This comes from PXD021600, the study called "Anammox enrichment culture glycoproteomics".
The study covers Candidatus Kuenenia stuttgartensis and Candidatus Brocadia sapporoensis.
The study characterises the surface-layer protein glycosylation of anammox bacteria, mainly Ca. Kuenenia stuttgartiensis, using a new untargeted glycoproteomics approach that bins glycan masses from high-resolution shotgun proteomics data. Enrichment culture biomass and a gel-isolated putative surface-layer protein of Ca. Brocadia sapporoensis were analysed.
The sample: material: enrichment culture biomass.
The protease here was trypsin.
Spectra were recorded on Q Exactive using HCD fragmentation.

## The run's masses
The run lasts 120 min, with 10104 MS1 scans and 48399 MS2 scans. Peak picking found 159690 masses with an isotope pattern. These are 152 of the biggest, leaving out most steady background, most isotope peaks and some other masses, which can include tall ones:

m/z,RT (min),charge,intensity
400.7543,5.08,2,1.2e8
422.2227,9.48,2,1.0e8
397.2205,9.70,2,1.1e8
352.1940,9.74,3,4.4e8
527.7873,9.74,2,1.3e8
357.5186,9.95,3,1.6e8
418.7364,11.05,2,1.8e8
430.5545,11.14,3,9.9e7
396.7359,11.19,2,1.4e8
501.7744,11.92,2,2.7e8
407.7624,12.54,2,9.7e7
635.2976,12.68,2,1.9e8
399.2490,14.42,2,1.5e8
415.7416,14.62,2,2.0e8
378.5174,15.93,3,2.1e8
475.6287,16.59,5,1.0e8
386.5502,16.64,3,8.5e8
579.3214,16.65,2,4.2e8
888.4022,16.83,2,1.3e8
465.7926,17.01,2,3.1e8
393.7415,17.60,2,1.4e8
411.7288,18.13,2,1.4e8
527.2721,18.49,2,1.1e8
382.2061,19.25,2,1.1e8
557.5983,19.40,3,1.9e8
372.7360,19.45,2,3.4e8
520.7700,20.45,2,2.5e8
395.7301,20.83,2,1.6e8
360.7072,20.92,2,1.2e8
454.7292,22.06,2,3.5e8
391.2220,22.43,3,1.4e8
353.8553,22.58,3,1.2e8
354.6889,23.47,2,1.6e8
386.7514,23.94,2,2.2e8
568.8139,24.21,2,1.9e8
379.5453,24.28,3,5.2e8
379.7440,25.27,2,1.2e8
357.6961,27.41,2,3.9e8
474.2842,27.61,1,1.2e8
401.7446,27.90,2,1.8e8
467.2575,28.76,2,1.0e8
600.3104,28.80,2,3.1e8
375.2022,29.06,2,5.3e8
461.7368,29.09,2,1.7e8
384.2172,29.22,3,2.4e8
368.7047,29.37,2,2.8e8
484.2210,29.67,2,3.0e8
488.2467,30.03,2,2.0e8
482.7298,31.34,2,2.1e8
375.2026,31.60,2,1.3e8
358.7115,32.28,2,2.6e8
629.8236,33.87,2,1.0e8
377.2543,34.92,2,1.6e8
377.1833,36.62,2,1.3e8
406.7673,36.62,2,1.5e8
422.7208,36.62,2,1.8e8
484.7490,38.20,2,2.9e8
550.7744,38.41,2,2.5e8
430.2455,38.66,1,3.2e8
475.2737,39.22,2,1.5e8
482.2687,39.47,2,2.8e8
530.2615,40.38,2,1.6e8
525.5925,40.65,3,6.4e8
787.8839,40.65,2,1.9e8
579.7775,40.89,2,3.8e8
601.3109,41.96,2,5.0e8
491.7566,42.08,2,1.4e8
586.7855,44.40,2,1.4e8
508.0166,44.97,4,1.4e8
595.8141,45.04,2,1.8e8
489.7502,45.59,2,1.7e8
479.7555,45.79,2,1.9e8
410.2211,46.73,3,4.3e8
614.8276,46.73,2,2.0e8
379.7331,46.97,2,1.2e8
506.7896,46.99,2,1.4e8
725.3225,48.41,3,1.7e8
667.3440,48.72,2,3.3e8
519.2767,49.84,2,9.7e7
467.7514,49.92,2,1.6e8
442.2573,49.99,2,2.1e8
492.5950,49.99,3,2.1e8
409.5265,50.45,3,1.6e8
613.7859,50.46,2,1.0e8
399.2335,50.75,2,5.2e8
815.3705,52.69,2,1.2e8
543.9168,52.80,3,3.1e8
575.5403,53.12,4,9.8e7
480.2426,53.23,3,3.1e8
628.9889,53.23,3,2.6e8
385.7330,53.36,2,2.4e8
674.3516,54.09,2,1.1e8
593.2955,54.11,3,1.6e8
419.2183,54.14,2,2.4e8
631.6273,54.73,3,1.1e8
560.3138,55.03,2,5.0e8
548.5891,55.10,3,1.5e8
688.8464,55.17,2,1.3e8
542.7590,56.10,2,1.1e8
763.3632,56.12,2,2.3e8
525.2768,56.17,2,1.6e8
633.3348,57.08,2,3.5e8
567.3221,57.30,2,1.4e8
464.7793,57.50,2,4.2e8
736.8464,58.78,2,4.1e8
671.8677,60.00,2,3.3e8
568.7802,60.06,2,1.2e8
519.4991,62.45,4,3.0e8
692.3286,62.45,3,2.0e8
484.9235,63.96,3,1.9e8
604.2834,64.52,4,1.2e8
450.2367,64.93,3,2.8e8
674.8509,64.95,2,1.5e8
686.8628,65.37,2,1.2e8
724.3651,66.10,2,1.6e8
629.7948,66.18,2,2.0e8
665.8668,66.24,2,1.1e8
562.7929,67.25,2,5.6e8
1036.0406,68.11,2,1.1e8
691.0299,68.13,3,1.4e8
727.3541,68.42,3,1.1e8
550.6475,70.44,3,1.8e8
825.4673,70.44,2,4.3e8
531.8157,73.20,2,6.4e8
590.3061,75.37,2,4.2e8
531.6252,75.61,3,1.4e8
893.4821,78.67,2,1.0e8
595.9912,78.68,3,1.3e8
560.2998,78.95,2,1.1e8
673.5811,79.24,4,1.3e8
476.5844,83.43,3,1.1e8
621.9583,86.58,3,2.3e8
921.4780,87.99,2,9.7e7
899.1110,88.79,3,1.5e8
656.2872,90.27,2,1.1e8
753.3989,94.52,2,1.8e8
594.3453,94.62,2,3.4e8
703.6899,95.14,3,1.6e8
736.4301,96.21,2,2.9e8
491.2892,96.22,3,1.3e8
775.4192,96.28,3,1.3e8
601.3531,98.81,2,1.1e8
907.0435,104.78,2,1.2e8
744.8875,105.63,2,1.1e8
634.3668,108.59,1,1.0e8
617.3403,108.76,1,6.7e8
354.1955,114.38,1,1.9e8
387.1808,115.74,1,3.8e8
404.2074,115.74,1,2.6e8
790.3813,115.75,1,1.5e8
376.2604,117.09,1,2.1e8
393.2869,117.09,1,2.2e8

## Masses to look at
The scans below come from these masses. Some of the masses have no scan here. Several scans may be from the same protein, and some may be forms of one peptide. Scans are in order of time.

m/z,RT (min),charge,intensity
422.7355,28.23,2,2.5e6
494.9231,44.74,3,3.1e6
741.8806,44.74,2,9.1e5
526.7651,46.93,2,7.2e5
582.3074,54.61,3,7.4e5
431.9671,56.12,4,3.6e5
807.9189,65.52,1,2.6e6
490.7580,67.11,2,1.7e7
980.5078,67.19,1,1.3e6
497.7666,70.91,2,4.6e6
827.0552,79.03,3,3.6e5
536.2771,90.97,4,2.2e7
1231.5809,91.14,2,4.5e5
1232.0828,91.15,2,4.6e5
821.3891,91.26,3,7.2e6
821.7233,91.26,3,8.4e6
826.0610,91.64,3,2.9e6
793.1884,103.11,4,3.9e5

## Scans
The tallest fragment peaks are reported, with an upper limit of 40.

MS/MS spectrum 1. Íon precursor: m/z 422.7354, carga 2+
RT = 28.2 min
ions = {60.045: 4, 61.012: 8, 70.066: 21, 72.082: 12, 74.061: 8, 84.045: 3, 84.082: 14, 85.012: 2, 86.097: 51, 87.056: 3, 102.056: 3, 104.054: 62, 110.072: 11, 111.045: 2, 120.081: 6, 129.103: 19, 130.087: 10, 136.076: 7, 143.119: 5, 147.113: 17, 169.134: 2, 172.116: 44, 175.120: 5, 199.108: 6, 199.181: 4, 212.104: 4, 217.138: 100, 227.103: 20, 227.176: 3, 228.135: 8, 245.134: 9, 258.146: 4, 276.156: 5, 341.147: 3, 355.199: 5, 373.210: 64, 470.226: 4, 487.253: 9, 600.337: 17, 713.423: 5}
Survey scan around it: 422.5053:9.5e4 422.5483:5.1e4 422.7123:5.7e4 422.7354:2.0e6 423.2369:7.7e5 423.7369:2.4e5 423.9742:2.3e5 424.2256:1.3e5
Putative peptide: MILNPEK
Confidence: 99%
From: Uncharacterized protein (kustd1812, Q1PZQ2, Kuenenia stuttgartiensis)
Ion assignments: immonium P (70.066) | immonium E-H2O (84.045) | immonium K-NH3 (84.082) | immonium L/I (86.097) | immonium N (87.056) | immonium E (102.056) | immonium M (104.054) | y(1)-H2O (129.103) | y(1)-NH3 (130.087) | y(1) (147.113) | int(PE-CO) (199.108) | int(IL-CO) (199.181) | int(NP) (212.104) | a(2) (217.138) | int(PE) (227.103) | int(IL) (227.176) | int(LN) (228.135) | b(2) (245.134) | y(2)-H2O (258.146) | y(2) (276.156) | int(NPE) (341.147) | y(3)-H2O (355.199) | y(3) (373.210) | y(4)-NH3 (470.226) | y(4) (487.253) | y(5) (600.337) | y(6) (713.423)

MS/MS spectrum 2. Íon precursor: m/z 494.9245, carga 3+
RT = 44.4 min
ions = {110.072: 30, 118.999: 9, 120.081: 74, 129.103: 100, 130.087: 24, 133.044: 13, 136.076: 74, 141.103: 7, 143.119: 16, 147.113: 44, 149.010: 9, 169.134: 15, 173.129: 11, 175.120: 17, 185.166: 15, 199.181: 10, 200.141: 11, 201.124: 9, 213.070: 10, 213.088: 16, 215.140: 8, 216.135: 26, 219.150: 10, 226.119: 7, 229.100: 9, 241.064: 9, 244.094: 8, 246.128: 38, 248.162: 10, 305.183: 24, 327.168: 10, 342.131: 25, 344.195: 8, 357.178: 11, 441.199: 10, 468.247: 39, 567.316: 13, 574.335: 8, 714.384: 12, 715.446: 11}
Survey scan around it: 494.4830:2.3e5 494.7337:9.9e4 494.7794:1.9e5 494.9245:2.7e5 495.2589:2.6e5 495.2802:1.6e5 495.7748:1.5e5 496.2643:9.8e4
Putative peptide: AKPDEVEFVYGTK
Confidence: 99%
From: Uncharacterized protein (kustd1812, Q1PZQ2, Kuenenia stuttgartiensis)
Ion assignments: immonium F (120.081) | y(1)-H2O (129.103) | y(1)-NH3 (130.087) | immonium Y (136.076) | y(1) (147.113) | b(2) (200.141) | y(2) (248.162) | y(3) (305.183) | int(PDE) (342.131) | int(PDEV) (441.199) | y(4) (468.247) | y(5) (567.316) | y(6) (714.384)

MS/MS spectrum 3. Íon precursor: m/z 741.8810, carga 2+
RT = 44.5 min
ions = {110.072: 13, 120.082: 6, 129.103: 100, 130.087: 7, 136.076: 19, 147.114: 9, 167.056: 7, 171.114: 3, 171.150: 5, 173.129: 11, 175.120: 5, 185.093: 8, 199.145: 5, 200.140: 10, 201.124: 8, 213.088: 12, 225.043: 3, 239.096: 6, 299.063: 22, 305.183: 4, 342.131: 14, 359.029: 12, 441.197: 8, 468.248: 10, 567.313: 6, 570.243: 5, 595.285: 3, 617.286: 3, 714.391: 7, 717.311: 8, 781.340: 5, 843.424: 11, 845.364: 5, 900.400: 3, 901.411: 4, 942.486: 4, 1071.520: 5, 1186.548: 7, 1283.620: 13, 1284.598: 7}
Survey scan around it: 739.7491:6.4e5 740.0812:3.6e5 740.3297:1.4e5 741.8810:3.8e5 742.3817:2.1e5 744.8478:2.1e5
Same neutral mass as scan 2, in a different charge state and at about the same time. Recurring here: that scan's b(2), y(1), y(3), y(4), y(5) and y(6).
Putative peptide: AKPDEVEFVYGTK
Confidence: 99%
From: Uncharacterized protein (kustd1812, Q1PZQ2, Kuenenia stuttgartiensis)
Ion assignments: immonium F (120.082) | y(1)-H2O (129.103) | y(1)-NH3 (130.087) | immonium Y (136.076) | y(1) (147.114) | b(2) (200.140) | y(3) (305.183) | int(PDE) (342.131) | int(PDEV) (441.197) | y(4) (468.248) | y(5) (567.313) | int(PDEVE) (570.243) | y(6) (714.391) | int(PDEVEF) (717.311) | y(7) (843.424) | y(8) (942.486) | y(9) (1071.520) | y(10) (1186.548) | y(11) (1283.620)

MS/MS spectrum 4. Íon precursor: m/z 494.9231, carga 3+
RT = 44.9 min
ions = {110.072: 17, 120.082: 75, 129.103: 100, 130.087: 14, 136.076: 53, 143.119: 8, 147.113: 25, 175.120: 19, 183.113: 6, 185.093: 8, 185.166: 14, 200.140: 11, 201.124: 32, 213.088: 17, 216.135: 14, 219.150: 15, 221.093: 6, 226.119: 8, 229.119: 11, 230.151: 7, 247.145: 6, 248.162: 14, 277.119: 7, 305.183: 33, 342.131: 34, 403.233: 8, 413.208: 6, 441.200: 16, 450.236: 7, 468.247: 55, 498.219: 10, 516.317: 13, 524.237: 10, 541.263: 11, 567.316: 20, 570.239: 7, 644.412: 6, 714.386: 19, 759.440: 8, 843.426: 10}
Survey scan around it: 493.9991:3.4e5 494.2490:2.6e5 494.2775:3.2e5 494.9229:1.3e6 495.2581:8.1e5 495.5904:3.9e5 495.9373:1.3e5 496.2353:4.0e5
Same neutral mass as scan 3, in a different charge state and at about the same time. Recurring here: that scan's b(2), y(1), y(3), y(4), y(5), y(6) and y(7).
Putative peptide: AKPDEVEFVYGTK
Confidence: 99%
From: Uncharacterized protein (kustd1812, Q1PZQ2, Kuenenia stuttgartiensis)
Ion assignments: immonium F (120.082) | y(1)-H2O (129.103) | y(1)-NH3 (130.087) | immonium Y (136.076) | y(1) (147.113) | b(2)-NH3 (183.113) | int(PD-CO) (185.093) | b(2) (200.140) | int(PD) (213.088) | int(FV-CO) (219.150) | int(YG) (221.093) | y(2)-H2O (230.151) | int(FV) (247.145) | y(2) (248.162) | int(EF) (277.119) | y(3) (305.183) | int(PDE) (342.131) | int(PDEV) (441.200) | y(4)-H2O (450.236) | y(4) (468.247) | b(5)-NH3 (524.237) | b(5) (541.263) | y(5) (567.316) | int(PDEVE) (570.239) | y(6) (714.386) | y(7) (843.426)
Looks chimeric with: DLDKILDR (2+), giving y(1) (175.120) | b(2) (229.119) | y(3) (403.233) | y(4) (516.317) | y(5) (644.412) | y(6) (759.440)

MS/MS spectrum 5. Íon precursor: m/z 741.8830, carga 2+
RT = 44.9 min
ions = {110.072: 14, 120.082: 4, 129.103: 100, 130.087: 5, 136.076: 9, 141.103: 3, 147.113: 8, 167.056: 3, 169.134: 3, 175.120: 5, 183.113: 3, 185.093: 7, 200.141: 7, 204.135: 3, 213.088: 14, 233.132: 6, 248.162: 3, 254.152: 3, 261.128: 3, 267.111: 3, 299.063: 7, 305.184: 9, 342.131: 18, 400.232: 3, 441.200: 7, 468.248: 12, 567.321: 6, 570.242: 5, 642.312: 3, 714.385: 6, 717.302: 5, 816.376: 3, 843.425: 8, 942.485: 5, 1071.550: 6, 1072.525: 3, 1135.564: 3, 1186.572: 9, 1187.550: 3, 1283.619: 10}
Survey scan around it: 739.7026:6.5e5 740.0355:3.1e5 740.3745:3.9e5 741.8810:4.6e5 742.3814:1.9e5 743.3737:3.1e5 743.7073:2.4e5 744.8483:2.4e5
Same neutral mass as scan 2, in a different charge state and at about the same time. Shared peaks include scan 2's b(2), y(1), y(2), y(3), y(4), y(5) and y(6).
Putative peptide: AKPDEVEFVYGTK
Confidence: 99%
From: Uncharacterized protein (kustd1812, Q1PZQ2, Kuenenia stuttgartiensis)
Ion assignments: immonium F (120.082) | y(1)-H2O (129.103) | y(1)-NH3 (130.087) | immonium Y (136.076) | y(1) (147.113) | b(2)-NH3 (183.113) | b(2) (200.141) | y(2) (248.162) | y(3) (305.184) | int(PDE) (342.131) | int(PDEV) (441.200) | y(4) (468.248) | y(5) (567.321) | int(PDEVE) (570.242) | y(11)++ (642.312) | y(6) (714.385) | y(7) (843.425) | y(8) (942.485) | y(9) (1071.550) | y(10) (1186.572) | y(11) (1283.619)

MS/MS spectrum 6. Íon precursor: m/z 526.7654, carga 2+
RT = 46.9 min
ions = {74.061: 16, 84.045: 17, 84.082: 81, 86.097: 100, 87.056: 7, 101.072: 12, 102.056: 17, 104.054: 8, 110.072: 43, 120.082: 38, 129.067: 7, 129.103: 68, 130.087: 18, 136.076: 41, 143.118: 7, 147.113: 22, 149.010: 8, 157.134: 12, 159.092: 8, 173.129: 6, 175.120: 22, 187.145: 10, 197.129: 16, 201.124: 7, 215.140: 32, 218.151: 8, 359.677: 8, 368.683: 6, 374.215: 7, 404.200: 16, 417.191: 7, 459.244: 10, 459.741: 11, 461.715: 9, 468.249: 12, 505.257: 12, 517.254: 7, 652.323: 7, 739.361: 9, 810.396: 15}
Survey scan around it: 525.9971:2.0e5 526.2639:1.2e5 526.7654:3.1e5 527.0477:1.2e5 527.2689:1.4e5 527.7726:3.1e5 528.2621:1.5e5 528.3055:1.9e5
Putative peptide: EIASFMAQR
Confidence: 99%
From: Octaprenyl-diphosphate synthase (crtE, Q1Q3K6, Kuenenia stuttgartiensis)
Ion assignments: immonium E-H2O (84.045) | immonium L/I (86.097) | immonium Q (101.072) | a(1) (102.056) | immonium M (104.054) | immonium F (120.082) | y(1) (175.120) | a(2) (215.140) | y(3) (374.215) | y(4) (505.257) | y(5) (652.323) | y(6) (739.361) | y(7) (810.396)

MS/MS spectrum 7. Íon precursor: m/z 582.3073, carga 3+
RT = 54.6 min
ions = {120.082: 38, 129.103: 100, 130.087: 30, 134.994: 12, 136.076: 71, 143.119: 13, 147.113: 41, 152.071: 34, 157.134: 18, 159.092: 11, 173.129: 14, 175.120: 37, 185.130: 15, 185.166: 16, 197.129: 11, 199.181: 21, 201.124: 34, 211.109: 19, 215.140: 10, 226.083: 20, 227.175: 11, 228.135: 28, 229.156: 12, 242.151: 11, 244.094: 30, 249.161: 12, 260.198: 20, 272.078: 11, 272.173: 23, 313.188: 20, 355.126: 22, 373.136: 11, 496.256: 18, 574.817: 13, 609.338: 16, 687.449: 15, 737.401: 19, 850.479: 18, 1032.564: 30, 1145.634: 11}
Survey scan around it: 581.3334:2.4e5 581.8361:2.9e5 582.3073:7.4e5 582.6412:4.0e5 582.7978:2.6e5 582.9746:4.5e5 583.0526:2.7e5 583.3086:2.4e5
Putative peptide: VQENELSEEGLKELK
Confidence: 90%
From: Uncharacterized protein (kustd1812, Q1PZQ2, Kuenenia stuttgartiensis)
Ion assignments: y(1)-H2O (129.103) | y(1)-NH3 (130.087) | y(1) (147.113) | b(2)-NH3 (211.109) | b(2) (228.135) | y(2) (260.198) | int(ENE-H2O) (355.126) | int(ENE) (373.136) | y(6) (687.449) | y(9) (1032.564)
Looks chimeric with: LAQIQLGTYR (2+), giving y(1) (175.120) | b(2) (185.130) | b(3) (313.188) | y(4) (496.256) | y(5) (609.338) | y(6) (737.401) | y(7) (850.479)

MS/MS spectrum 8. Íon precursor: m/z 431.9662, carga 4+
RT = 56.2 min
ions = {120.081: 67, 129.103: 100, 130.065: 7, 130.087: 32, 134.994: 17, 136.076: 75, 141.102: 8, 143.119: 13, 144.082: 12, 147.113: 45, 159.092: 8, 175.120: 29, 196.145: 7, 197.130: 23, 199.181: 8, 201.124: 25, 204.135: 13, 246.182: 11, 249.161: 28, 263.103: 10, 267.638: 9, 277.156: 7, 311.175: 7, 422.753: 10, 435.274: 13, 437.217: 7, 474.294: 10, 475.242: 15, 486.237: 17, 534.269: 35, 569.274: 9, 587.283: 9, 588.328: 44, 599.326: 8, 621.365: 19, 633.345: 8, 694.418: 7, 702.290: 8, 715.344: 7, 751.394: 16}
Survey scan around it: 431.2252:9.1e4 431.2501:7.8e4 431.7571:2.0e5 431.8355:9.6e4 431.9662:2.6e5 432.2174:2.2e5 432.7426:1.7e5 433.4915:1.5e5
Putative peptide: VWRDDEYKVPFDR
Confidence: 65%
From: Uncharacterized protein (KsCSTR_02140, A0A6G7GJV7, Kuenenia stuttgartiensis), if the peptide is right
Ion assignments: immonium F (120.081) | immonium Y (136.076) | immonium W (159.092) | y(1) (175.120) | y(4)++ (267.638) | y(3) (437.217) | y(4) (534.269) | b(9)-H2O++ (587.283) | y(5) (633.345)

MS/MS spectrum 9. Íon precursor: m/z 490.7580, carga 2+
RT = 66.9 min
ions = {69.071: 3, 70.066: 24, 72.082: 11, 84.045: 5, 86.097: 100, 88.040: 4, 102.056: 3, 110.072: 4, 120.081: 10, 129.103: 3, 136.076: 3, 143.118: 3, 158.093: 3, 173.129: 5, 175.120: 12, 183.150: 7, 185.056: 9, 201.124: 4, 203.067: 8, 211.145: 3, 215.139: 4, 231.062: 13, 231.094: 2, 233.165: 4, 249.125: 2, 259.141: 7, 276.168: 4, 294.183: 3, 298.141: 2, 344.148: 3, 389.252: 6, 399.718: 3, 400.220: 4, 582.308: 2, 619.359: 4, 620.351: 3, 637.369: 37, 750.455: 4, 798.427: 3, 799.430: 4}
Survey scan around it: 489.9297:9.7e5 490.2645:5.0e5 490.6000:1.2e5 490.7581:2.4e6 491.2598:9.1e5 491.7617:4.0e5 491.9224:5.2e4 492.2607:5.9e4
Putative peptide: DDIFTLTR
Confidence: 85%
From: Glutamate synthase (NADPH) large chain (KsCSTR_11170, Q1PYI0, Kuenenia stuttgartiensis)
Ion assignments: immonium L/I (86.097) | a(1) (88.040) | immonium F (120.081) | y(1)-NH3 (158.093) | y(1) (175.120) | a(2) (203.067) | int(TL) (215.139) | b(2) (231.062) | int(FT) (249.125) | y(2)-NH3 (259.141) | y(2) (276.168) | b(3) (344.148) | y(3) (389.252) | y(5)-H2O (619.359) | y(5) (637.369) | y(6) (750.455)

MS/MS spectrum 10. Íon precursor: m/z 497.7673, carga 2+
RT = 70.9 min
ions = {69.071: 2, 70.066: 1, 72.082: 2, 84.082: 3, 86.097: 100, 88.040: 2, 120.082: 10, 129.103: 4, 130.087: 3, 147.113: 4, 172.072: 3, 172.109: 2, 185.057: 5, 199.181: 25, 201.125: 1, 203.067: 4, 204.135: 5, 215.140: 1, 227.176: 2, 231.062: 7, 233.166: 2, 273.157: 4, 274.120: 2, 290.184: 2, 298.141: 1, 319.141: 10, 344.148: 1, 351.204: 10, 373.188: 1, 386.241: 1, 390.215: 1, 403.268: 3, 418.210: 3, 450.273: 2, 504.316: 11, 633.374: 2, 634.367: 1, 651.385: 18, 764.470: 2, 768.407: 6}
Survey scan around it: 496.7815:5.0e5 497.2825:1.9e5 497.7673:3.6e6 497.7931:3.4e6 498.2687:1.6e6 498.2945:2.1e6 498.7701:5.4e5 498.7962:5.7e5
Against scan 9, this peptide measures about 14.02 Da heavier. Recurring here: scan 9's b(2) and b(3). Moved by the same mass: scan 9's y(2) to 290.184, y(3) to 403.268, y(5) to 651.385, y(6) to 764.470.
Putative peptide: DDIFTLTR[+14.0157]
Confidence: 90%
From: Glutamate synthase (NADPH) large chain (KsCSTR_11170, Q1PYI0, Kuenenia stuttgartiensis)
Ion assignments: immonium L/I (86.097) | a(1) (88.040) | immonium F (120.082) | y(1)-NH3 (172.109) | a(2) (203.067) | int(TL) (215.140) | b(2) (231.062) | y(2)-NH3 (273.157) | y(2) (290.184) | b(3) (344.148) | y(3)-NH3 (386.241) | y(3) (403.268) | y(4) (504.316) | y(5)-H2O (633.374) | y(5) (651.385) | y(6) (764.470)

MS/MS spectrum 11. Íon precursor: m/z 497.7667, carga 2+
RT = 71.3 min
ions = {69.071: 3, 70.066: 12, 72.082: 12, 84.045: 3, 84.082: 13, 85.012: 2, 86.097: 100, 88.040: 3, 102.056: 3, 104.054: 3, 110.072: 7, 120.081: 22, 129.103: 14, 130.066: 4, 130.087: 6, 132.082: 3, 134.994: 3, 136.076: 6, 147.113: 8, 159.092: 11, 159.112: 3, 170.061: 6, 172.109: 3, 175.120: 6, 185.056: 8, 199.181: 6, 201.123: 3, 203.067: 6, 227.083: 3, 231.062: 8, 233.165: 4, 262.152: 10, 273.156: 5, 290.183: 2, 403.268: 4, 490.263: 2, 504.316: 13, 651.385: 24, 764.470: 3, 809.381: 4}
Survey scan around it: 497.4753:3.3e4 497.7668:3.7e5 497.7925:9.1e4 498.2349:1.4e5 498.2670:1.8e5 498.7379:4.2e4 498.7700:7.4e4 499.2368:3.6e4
The same precursor as scan 10 and at about the same time. Shared peaks include scan 10's b(2), y(2), y(3), y(4), y(5) and y(6).
Putative peptide: DDIFTLTR[+14.0157]
Confidence: 80%
From: Glutamate synthase (NADPH) large chain (KsCSTR_11170, Q1PYI0, Kuenenia stuttgartiensis), if the peptide is right
Ion assignments: immonium L/I (86.097) | a(1) (88.040) | immonium F (120.081) | y(1)-NH3 (172.109) | a(2) (203.067) | b(2) (231.062) | y(2)-NH3 (273.156) | y(2) (290.183) | y(3) (403.268) | y(4) (504.316) | y(5) (651.385) | y(6) (764.470)

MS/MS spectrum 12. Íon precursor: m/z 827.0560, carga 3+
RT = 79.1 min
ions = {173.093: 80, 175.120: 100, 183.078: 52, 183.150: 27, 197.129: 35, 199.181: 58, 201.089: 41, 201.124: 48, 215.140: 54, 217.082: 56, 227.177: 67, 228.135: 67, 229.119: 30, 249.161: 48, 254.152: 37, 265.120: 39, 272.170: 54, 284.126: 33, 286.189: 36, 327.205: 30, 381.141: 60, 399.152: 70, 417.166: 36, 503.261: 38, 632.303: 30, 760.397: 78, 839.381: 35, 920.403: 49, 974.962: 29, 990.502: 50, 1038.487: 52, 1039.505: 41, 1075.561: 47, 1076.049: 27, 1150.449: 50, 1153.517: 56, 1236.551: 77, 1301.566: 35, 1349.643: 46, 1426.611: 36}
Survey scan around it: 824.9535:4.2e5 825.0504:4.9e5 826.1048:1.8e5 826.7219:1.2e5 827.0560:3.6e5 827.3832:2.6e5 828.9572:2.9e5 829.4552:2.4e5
Putative peptide: EATDITGITYIM[+15.9949]DYDKEQAER with an M+1 precursor
Confidence: 99%
From: Glutamate synthase (NADPH) large chain (KsCSTR_11170, Q1PYI0, Kuenenia stuttgartiensis)
Ion assignments: a(2) (173.093) | y(1) (175.120) | b(2)-H2O (183.078) | b(2) (201.089) | b(3)-H2O (284.126) | b(4)-H2O (399.152) | b(4) (417.166) | y(4) (503.261) | y(5) (632.303) | y(6) (760.397) | y(13)++ (839.381) | y(16)++ (974.962) | y(8) (1038.487) | y(9) (1153.517) | y(10)-CH4SO (1236.551) | y(11)-CH4SO (1349.643)

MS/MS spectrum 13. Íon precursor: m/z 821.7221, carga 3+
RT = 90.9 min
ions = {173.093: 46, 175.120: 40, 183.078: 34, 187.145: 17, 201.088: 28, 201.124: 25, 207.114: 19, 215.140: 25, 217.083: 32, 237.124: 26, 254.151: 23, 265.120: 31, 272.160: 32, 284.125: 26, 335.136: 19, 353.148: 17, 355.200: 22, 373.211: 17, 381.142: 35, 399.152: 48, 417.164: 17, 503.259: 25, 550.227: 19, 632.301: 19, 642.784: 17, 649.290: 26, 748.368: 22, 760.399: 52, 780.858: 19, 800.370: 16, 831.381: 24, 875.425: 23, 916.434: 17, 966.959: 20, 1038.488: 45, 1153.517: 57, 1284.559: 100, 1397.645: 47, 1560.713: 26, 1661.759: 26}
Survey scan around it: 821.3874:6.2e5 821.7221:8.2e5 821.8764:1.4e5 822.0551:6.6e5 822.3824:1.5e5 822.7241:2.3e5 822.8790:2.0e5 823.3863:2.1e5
Putative peptide: EATDITGITYIMDYDKEQAER with an M+1 precursor
Confidence: 99%
From: Glutamate synthase (NADPH) large chain (KsCSTR_11170, Q1PYI0, Kuenenia stuttgartiensis)
Ion assignments: a(2) (173.093) | y(1) (175.120) | b(2)-H2O (183.078) | int(IT-CO) (187.145) | b(2) (201.088) | int(IT) (215.140) | int(TD) (217.083) | int(TY-CO) (237.124) | int(ITG-H2O) (254.151) | int(TY) (265.120) | int(ITG) (272.160) | b(3)-H2O (284.125) | int(TGIT) (373.211) | b(4)-H2O (399.152) | b(4) (417.164) | y(4) (503.259) | y(5) (632.301) | y(10)++ (642.784) | y(6) (760.399) | y(12)++ (780.858) | y(13)++ (831.381) | y(7) (875.425) | y(15)++ (916.434) | y(16)++ (966.959) | y(8) (1038.488) | y(9) (1153.517) | y(10) (1284.559) | y(11) (1397.645) | y(12) (1560.713) | y(13) (1661.759)

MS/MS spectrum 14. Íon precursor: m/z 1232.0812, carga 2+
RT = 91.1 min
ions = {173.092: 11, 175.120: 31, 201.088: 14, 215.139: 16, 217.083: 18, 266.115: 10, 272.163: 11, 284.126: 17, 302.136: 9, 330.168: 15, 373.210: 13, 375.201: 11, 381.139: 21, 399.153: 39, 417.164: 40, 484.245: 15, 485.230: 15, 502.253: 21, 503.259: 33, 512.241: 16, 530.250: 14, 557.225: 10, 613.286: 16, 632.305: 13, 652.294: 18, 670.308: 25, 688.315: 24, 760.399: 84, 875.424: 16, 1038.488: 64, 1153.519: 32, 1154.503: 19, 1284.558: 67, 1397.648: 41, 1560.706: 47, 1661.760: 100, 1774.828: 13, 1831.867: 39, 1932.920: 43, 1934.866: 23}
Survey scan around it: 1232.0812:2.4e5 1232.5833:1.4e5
Putative peptide: EATDITGITYIMDYDKEQAER with an M+1 precursor
Confidence: 99%
From: Glutamate synthase (NADPH) large chain (KsCSTR_11170, Q1PYI0, Kuenenia stuttgartiensis)
Ion assignments: a(2) (173.092) | y(1) (175.120) | b(2) (201.088) | int(IT) (215.139) | int(TD) (217.083) | int(ITG) (272.163) | b(3)-H2O (284.126) | b(3) (302.136) | int(TDI) (330.168) | int(TGIT) (373.210) | y(3) (375.201) | b(4)-H2O (399.153) | b(4) (417.164) | a(5) (502.253) | y(4) (503.259) | b(5)-H2O (512.241) | b(5) (530.250) | b(6)-H2O (613.286) | y(5) (632.305) | b(7)-H2O (670.308) | b(7) (688.315) | y(6) (760.399) | y(7) (875.424) | y(8) (1038.488) | y(9) (1153.519) | y(10) (1284.558) | y(11) (1397.648) | y(12) (1560.706) | y(13) (1661.760) | y(14) (1774.828) | y(15) (1831.867) | y(16) (1932.920)

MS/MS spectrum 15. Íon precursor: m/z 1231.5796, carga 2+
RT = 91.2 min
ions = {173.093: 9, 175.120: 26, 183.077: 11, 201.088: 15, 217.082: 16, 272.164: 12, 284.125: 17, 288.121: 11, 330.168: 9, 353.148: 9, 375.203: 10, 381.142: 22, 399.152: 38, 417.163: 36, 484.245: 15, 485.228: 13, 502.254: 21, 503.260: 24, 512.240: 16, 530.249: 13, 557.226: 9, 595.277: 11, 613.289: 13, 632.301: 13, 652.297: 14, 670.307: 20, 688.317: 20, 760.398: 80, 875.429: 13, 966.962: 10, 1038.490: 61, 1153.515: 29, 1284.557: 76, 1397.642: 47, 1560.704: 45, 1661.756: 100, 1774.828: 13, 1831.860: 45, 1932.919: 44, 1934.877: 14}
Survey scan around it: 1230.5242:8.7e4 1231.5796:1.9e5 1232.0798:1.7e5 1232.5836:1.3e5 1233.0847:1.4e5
Putative peptide: EATDITGITYIMDYDKEQAER
Confidence: 99%
From: Glutamate synthase (NADPH) large chain (KsCSTR_11170, Q1PYI0, Kuenenia stuttgartiensis)
Ion assignments: a(2) (173.093) | y(1) (175.120) | b(2)-H2O (183.077) | b(2) (201.088) | int(TD) (217.082) | int(ITG) (272.164) | b(3)-H2O (284.125) | int(ATD) (288.121) | int(TDI) (330.168) | y(3) (375.203) | b(4)-H2O (399.152) | b(4) (417.163) | a(5) (502.254) | y(4) (503.260) | b(5)-H2O (512.240) | b(5) (530.249) | b(6)-H2O (613.289) | y(5) (632.301) | b(7)-H2O (670.307) | b(7) (688.317) | y(6) (760.398) | y(7) (875.429) | y(16)++ (966.962) | y(8) (1038.490) | y(9) (1153.515) | y(10) (1284.557) | y(11) (1397.642) | y(12) (1560.704) | y(13) (1661.756) | y(14) (1774.828) | y(15) (1831.860) | y(16) (1932.919)

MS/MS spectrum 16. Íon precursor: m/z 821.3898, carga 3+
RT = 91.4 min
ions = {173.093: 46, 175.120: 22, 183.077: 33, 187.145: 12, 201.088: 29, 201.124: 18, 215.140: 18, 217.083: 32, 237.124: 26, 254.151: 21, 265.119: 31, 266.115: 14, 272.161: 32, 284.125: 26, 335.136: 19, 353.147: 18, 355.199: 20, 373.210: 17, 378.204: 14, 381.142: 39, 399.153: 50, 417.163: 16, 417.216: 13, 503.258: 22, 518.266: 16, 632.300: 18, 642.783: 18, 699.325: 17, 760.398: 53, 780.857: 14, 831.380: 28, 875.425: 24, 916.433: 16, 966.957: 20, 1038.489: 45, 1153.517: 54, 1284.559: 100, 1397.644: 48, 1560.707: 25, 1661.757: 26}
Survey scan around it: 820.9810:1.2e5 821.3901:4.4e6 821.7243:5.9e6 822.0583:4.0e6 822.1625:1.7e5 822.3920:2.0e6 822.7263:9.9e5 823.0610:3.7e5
Same neutral mass as scan 15, at another charge and at about the same time. Recurring here: that scan's y(7), y(8), y(9), y(10), y(11), y(12), y(13) and y(16)++.
Putative peptide: EATDITGITYIMDYDKEQAER
Confidence: 99%
From: Glutamate synthase (NADPH) large chain (KsCSTR_11170, Q1PYI0, Kuenenia stuttgartiensis)
Ion assignments: a(2) (173.093) | y(1) (175.120) | b(2)-H2O (183.077) | int(IT-CO) (187.145) | b(2) (201.088) | int(IT) (215.140) | int(TD) (217.083) | int(TY-CO) (237.124) | int(ITG-H2O) (254.151) | int(TY) (265.119) | int(ITG) (272.161) | b(3)-H2O (284.125) | int(TGIT) (373.210) | int(ITY) (378.204) | b(4)-H2O (399.153) | b(4) (417.163) | y(4) (503.258) | y(5) (632.300) | y(10)++ (642.783) | y(11)++ (699.325) | y(6) (760.398) | y(12)++ (780.857) | y(13)++ (831.380) | y(7) (875.425) | y(15)++ (916.433) | y(16)++ (966.957) | y(8) (1038.489) | y(9) (1153.517) | y(10) (1284.559) | y(11) (1397.644) | y(12) (1560.707) | y(13) (1661.757)

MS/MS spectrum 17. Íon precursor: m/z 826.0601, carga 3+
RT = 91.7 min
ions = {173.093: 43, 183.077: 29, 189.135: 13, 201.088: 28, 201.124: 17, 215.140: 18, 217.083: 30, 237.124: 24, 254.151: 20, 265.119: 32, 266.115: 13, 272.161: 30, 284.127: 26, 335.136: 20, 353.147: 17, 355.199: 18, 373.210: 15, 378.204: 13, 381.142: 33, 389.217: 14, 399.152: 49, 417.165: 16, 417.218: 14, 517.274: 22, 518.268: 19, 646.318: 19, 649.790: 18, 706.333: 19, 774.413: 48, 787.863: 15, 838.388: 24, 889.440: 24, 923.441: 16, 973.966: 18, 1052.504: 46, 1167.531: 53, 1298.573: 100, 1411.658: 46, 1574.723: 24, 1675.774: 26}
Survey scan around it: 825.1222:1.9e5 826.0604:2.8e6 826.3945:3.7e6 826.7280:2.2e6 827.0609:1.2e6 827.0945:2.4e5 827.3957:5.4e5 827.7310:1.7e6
Against scan 16, the neutral mass is about 14.01 Da heavier. Recurring here: scan 16's b(2) and b(4). Shifted by that mass: scan 16's y(1) to 189.135, y(4) to 517.274, y(5) to 646.318, y(6) to 774.413, y(7) to 889.440.
Putative peptide: EATDITGITYIMDYDKEQAER[+14.0157]
Confidence: 80%
Other candidates: EATDITGITYIMDYDKEQAE[+14.0157]R [10%]
The fragments leave the site open.
From: Glutamate synthase (NADPH) large chain (KsCSTR_11170, Q1PYI0, Kuenenia stuttgartiensis)
Ion assignments for the leading candidate: a(2) (173.093) | b(2)-H2O (183.077) | y(1) (189.135) | b(2) (201.088) | int(IT) (215.140) | int(TD) (217.083) | int(TY-CO) (237.124) | int(ITG-H2O) (254.151) | int(TY) (265.119) | int(ITG) (272.161) | b(3)-H2O (284.127) | int(TGIT) (373.210) | int(ITY) (378.204) | y(3) (389.217) | b(4)-H2O (399.152) | b(4) (417.165) | y(4) (517.274) | y(5) (646.318) | y(10)++ (649.790) | y(11)++ (706.333) | y(6) (774.413) | y(12)++ (787.863) | y(13)++ (838.388) | y(7) (889.440) | y(15)++ (923.441) | y(16)++ (973.966) | y(8) (1052.504) | y(9) (1167.531) | y(10) (1298.573) | y(11) (1411.658) | y(12) (1574.723) | y(13) (1675.774)

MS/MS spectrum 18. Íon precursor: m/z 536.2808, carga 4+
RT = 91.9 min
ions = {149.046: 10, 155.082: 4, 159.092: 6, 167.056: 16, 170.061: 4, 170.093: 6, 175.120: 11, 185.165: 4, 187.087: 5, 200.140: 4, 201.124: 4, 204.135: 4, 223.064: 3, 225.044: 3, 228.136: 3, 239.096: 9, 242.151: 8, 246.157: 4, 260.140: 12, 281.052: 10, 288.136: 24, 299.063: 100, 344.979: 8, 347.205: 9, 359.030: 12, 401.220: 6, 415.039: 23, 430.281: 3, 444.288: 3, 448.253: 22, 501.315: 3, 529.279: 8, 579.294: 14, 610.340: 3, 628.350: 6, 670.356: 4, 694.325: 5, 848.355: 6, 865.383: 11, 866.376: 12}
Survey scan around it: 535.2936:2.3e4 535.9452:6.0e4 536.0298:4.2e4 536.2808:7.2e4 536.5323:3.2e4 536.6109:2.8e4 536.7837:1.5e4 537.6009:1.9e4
Putative peptide: NMGPAFQIRDDLIDLTHGK with an M+1 precursor
Confidence: 40%
From: Octaprenyl-diphosphate synthase (crtE, Q1Q3K6, Kuenenia stuttgartiensis), if the peptide is right
Ion assignments: y(2) (204.135) | y(6) (670.356)

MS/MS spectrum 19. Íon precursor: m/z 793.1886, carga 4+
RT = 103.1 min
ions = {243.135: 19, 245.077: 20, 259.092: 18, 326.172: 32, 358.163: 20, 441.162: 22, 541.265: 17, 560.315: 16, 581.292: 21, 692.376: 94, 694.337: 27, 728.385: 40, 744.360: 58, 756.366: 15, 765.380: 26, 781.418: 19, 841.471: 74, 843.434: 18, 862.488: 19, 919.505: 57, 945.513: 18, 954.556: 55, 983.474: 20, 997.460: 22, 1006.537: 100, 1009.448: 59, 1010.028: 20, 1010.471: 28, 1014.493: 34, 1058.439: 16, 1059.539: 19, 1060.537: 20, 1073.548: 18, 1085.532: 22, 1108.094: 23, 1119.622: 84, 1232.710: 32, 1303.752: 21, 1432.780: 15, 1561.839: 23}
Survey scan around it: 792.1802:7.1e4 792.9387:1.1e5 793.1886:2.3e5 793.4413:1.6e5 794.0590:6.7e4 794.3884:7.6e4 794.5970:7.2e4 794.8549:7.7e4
Putative peptide: LKEIDEILPVESGAIEEAILSGGIPEKYR with an M+1 precursor
Confidence: 99%
From: Uncharacterized protein (kustd1812, Q1PZQ2, Kuenenia stuttgartiensis)
Ion assignments: int(EI) (243.135) | int(DE) (245.077) | int(EE) (259.092) | int(PVE) (326.172) | int(EID) (358.163) | int(PVESGA) (541.265) | y(10)++ (560.315) | y(5) (692.376) | b(6) (728.385) | y(14)++ (781.418) | b(7) (841.471) | y(7) (862.488) | y(8) (919.505) | y(18)++ (945.513) | b(8) (954.556) | y(9) (1006.537) | y(19)++ (1010.028) | y(21)++ (1108.094) | y(10) (1119.622) | y(11) (1232.710) | y(12) (1303.752) | y(13) (1432.780) | y(14) (1561.839)

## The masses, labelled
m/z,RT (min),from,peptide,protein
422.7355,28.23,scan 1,MILNPEK,Uncharacterized protein (Q1PZQ2)
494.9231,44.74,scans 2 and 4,AKPDEVEFVYGTK,Uncharacterized protein (Q1PZQ2)
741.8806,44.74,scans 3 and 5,AKPDEVEFVYGTK,Uncharacterized protein (Q1PZQ2)
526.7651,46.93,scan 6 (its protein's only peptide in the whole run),EIASFMAQR,crtE (rests on one peptide)
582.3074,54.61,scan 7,VQENELSEEGLKELK,Uncharacterized protein (Q1PZQ2)
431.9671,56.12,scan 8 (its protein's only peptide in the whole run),VWRDDEYKVPFDR (uncertain),"Uncharacterized protein (A0A6G7GJV7), if the peptide is right (rests on one peptide)"
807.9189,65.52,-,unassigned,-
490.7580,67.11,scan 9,DDIFTLTR,Glutamate synthase (NADPH) large chain (Q1PYI0)
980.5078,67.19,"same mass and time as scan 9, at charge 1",DDIFTLTR,Glutamate synthase (NADPH) large chain (Q1PYI0)
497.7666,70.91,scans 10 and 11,DDIFTLTR[+14.0157],Glutamate synthase (NADPH) large chain (Q1PYI0)
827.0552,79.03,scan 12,EATDITGITYIM[+15.9949]DYDKEQAER with an M+1 precursor,Glutamate synthase (NADPH) large chain (Q1PYI0)
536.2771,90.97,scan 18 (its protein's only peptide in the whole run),NMGPAFQIRDDLIDLTHGK with an M+1 precursor (only a guess),"crtE, if the peptide is right (rests on one peptide)"
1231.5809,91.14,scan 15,EATDITGITYIMDYDKEQAER,Glutamate synthase (NADPH) large chain (Q1PYI0)
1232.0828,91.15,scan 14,EATDITGITYIMDYDKEQAER with an M+1 precursor,Glutamate synthase (NADPH) large chain (Q1PYI0)
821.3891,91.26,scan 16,EATDITGITYIMDYDKEQAER,Glutamate synthase (NADPH) large chain (Q1PYI0)
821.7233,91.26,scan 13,EATDITGITYIMDYDKEQAER with an M+1 precursor,Glutamate synthase (NADPH) large chain (Q1PYI0)
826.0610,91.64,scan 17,EATDITGITYIMDYDKEQAER[+14.0157] (site uncertain),Glutamate synthase (NADPH) large chain (Q1PYI0)
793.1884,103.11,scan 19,LKEIDEILPVESGAIEEAILSGGIPEKYR with an M+1 precursor,Uncharacterized protein (Q1PZQ2)

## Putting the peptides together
- Scans 1, 2, 3, 4, 5, 7 and 19: 4 peptides of Uncharacterized protein (kustd1812, Q1PZQ2, Kuenenia stuttgartiensis). These scans cover residues 26-32, 60-72, 96-110 and 126-154 of its 157 residues.
- Scans 9, 10, 12, 13, 14, 15, 16 and 17: 2 peptides of Glutamate synthase (NADPH) large chain (KsCSTR_11170, Q1PYI0, Kuenenia stuttgartiensis). These scans cover residues 493-521 of its 525 residues. Scan 11 may belong here too.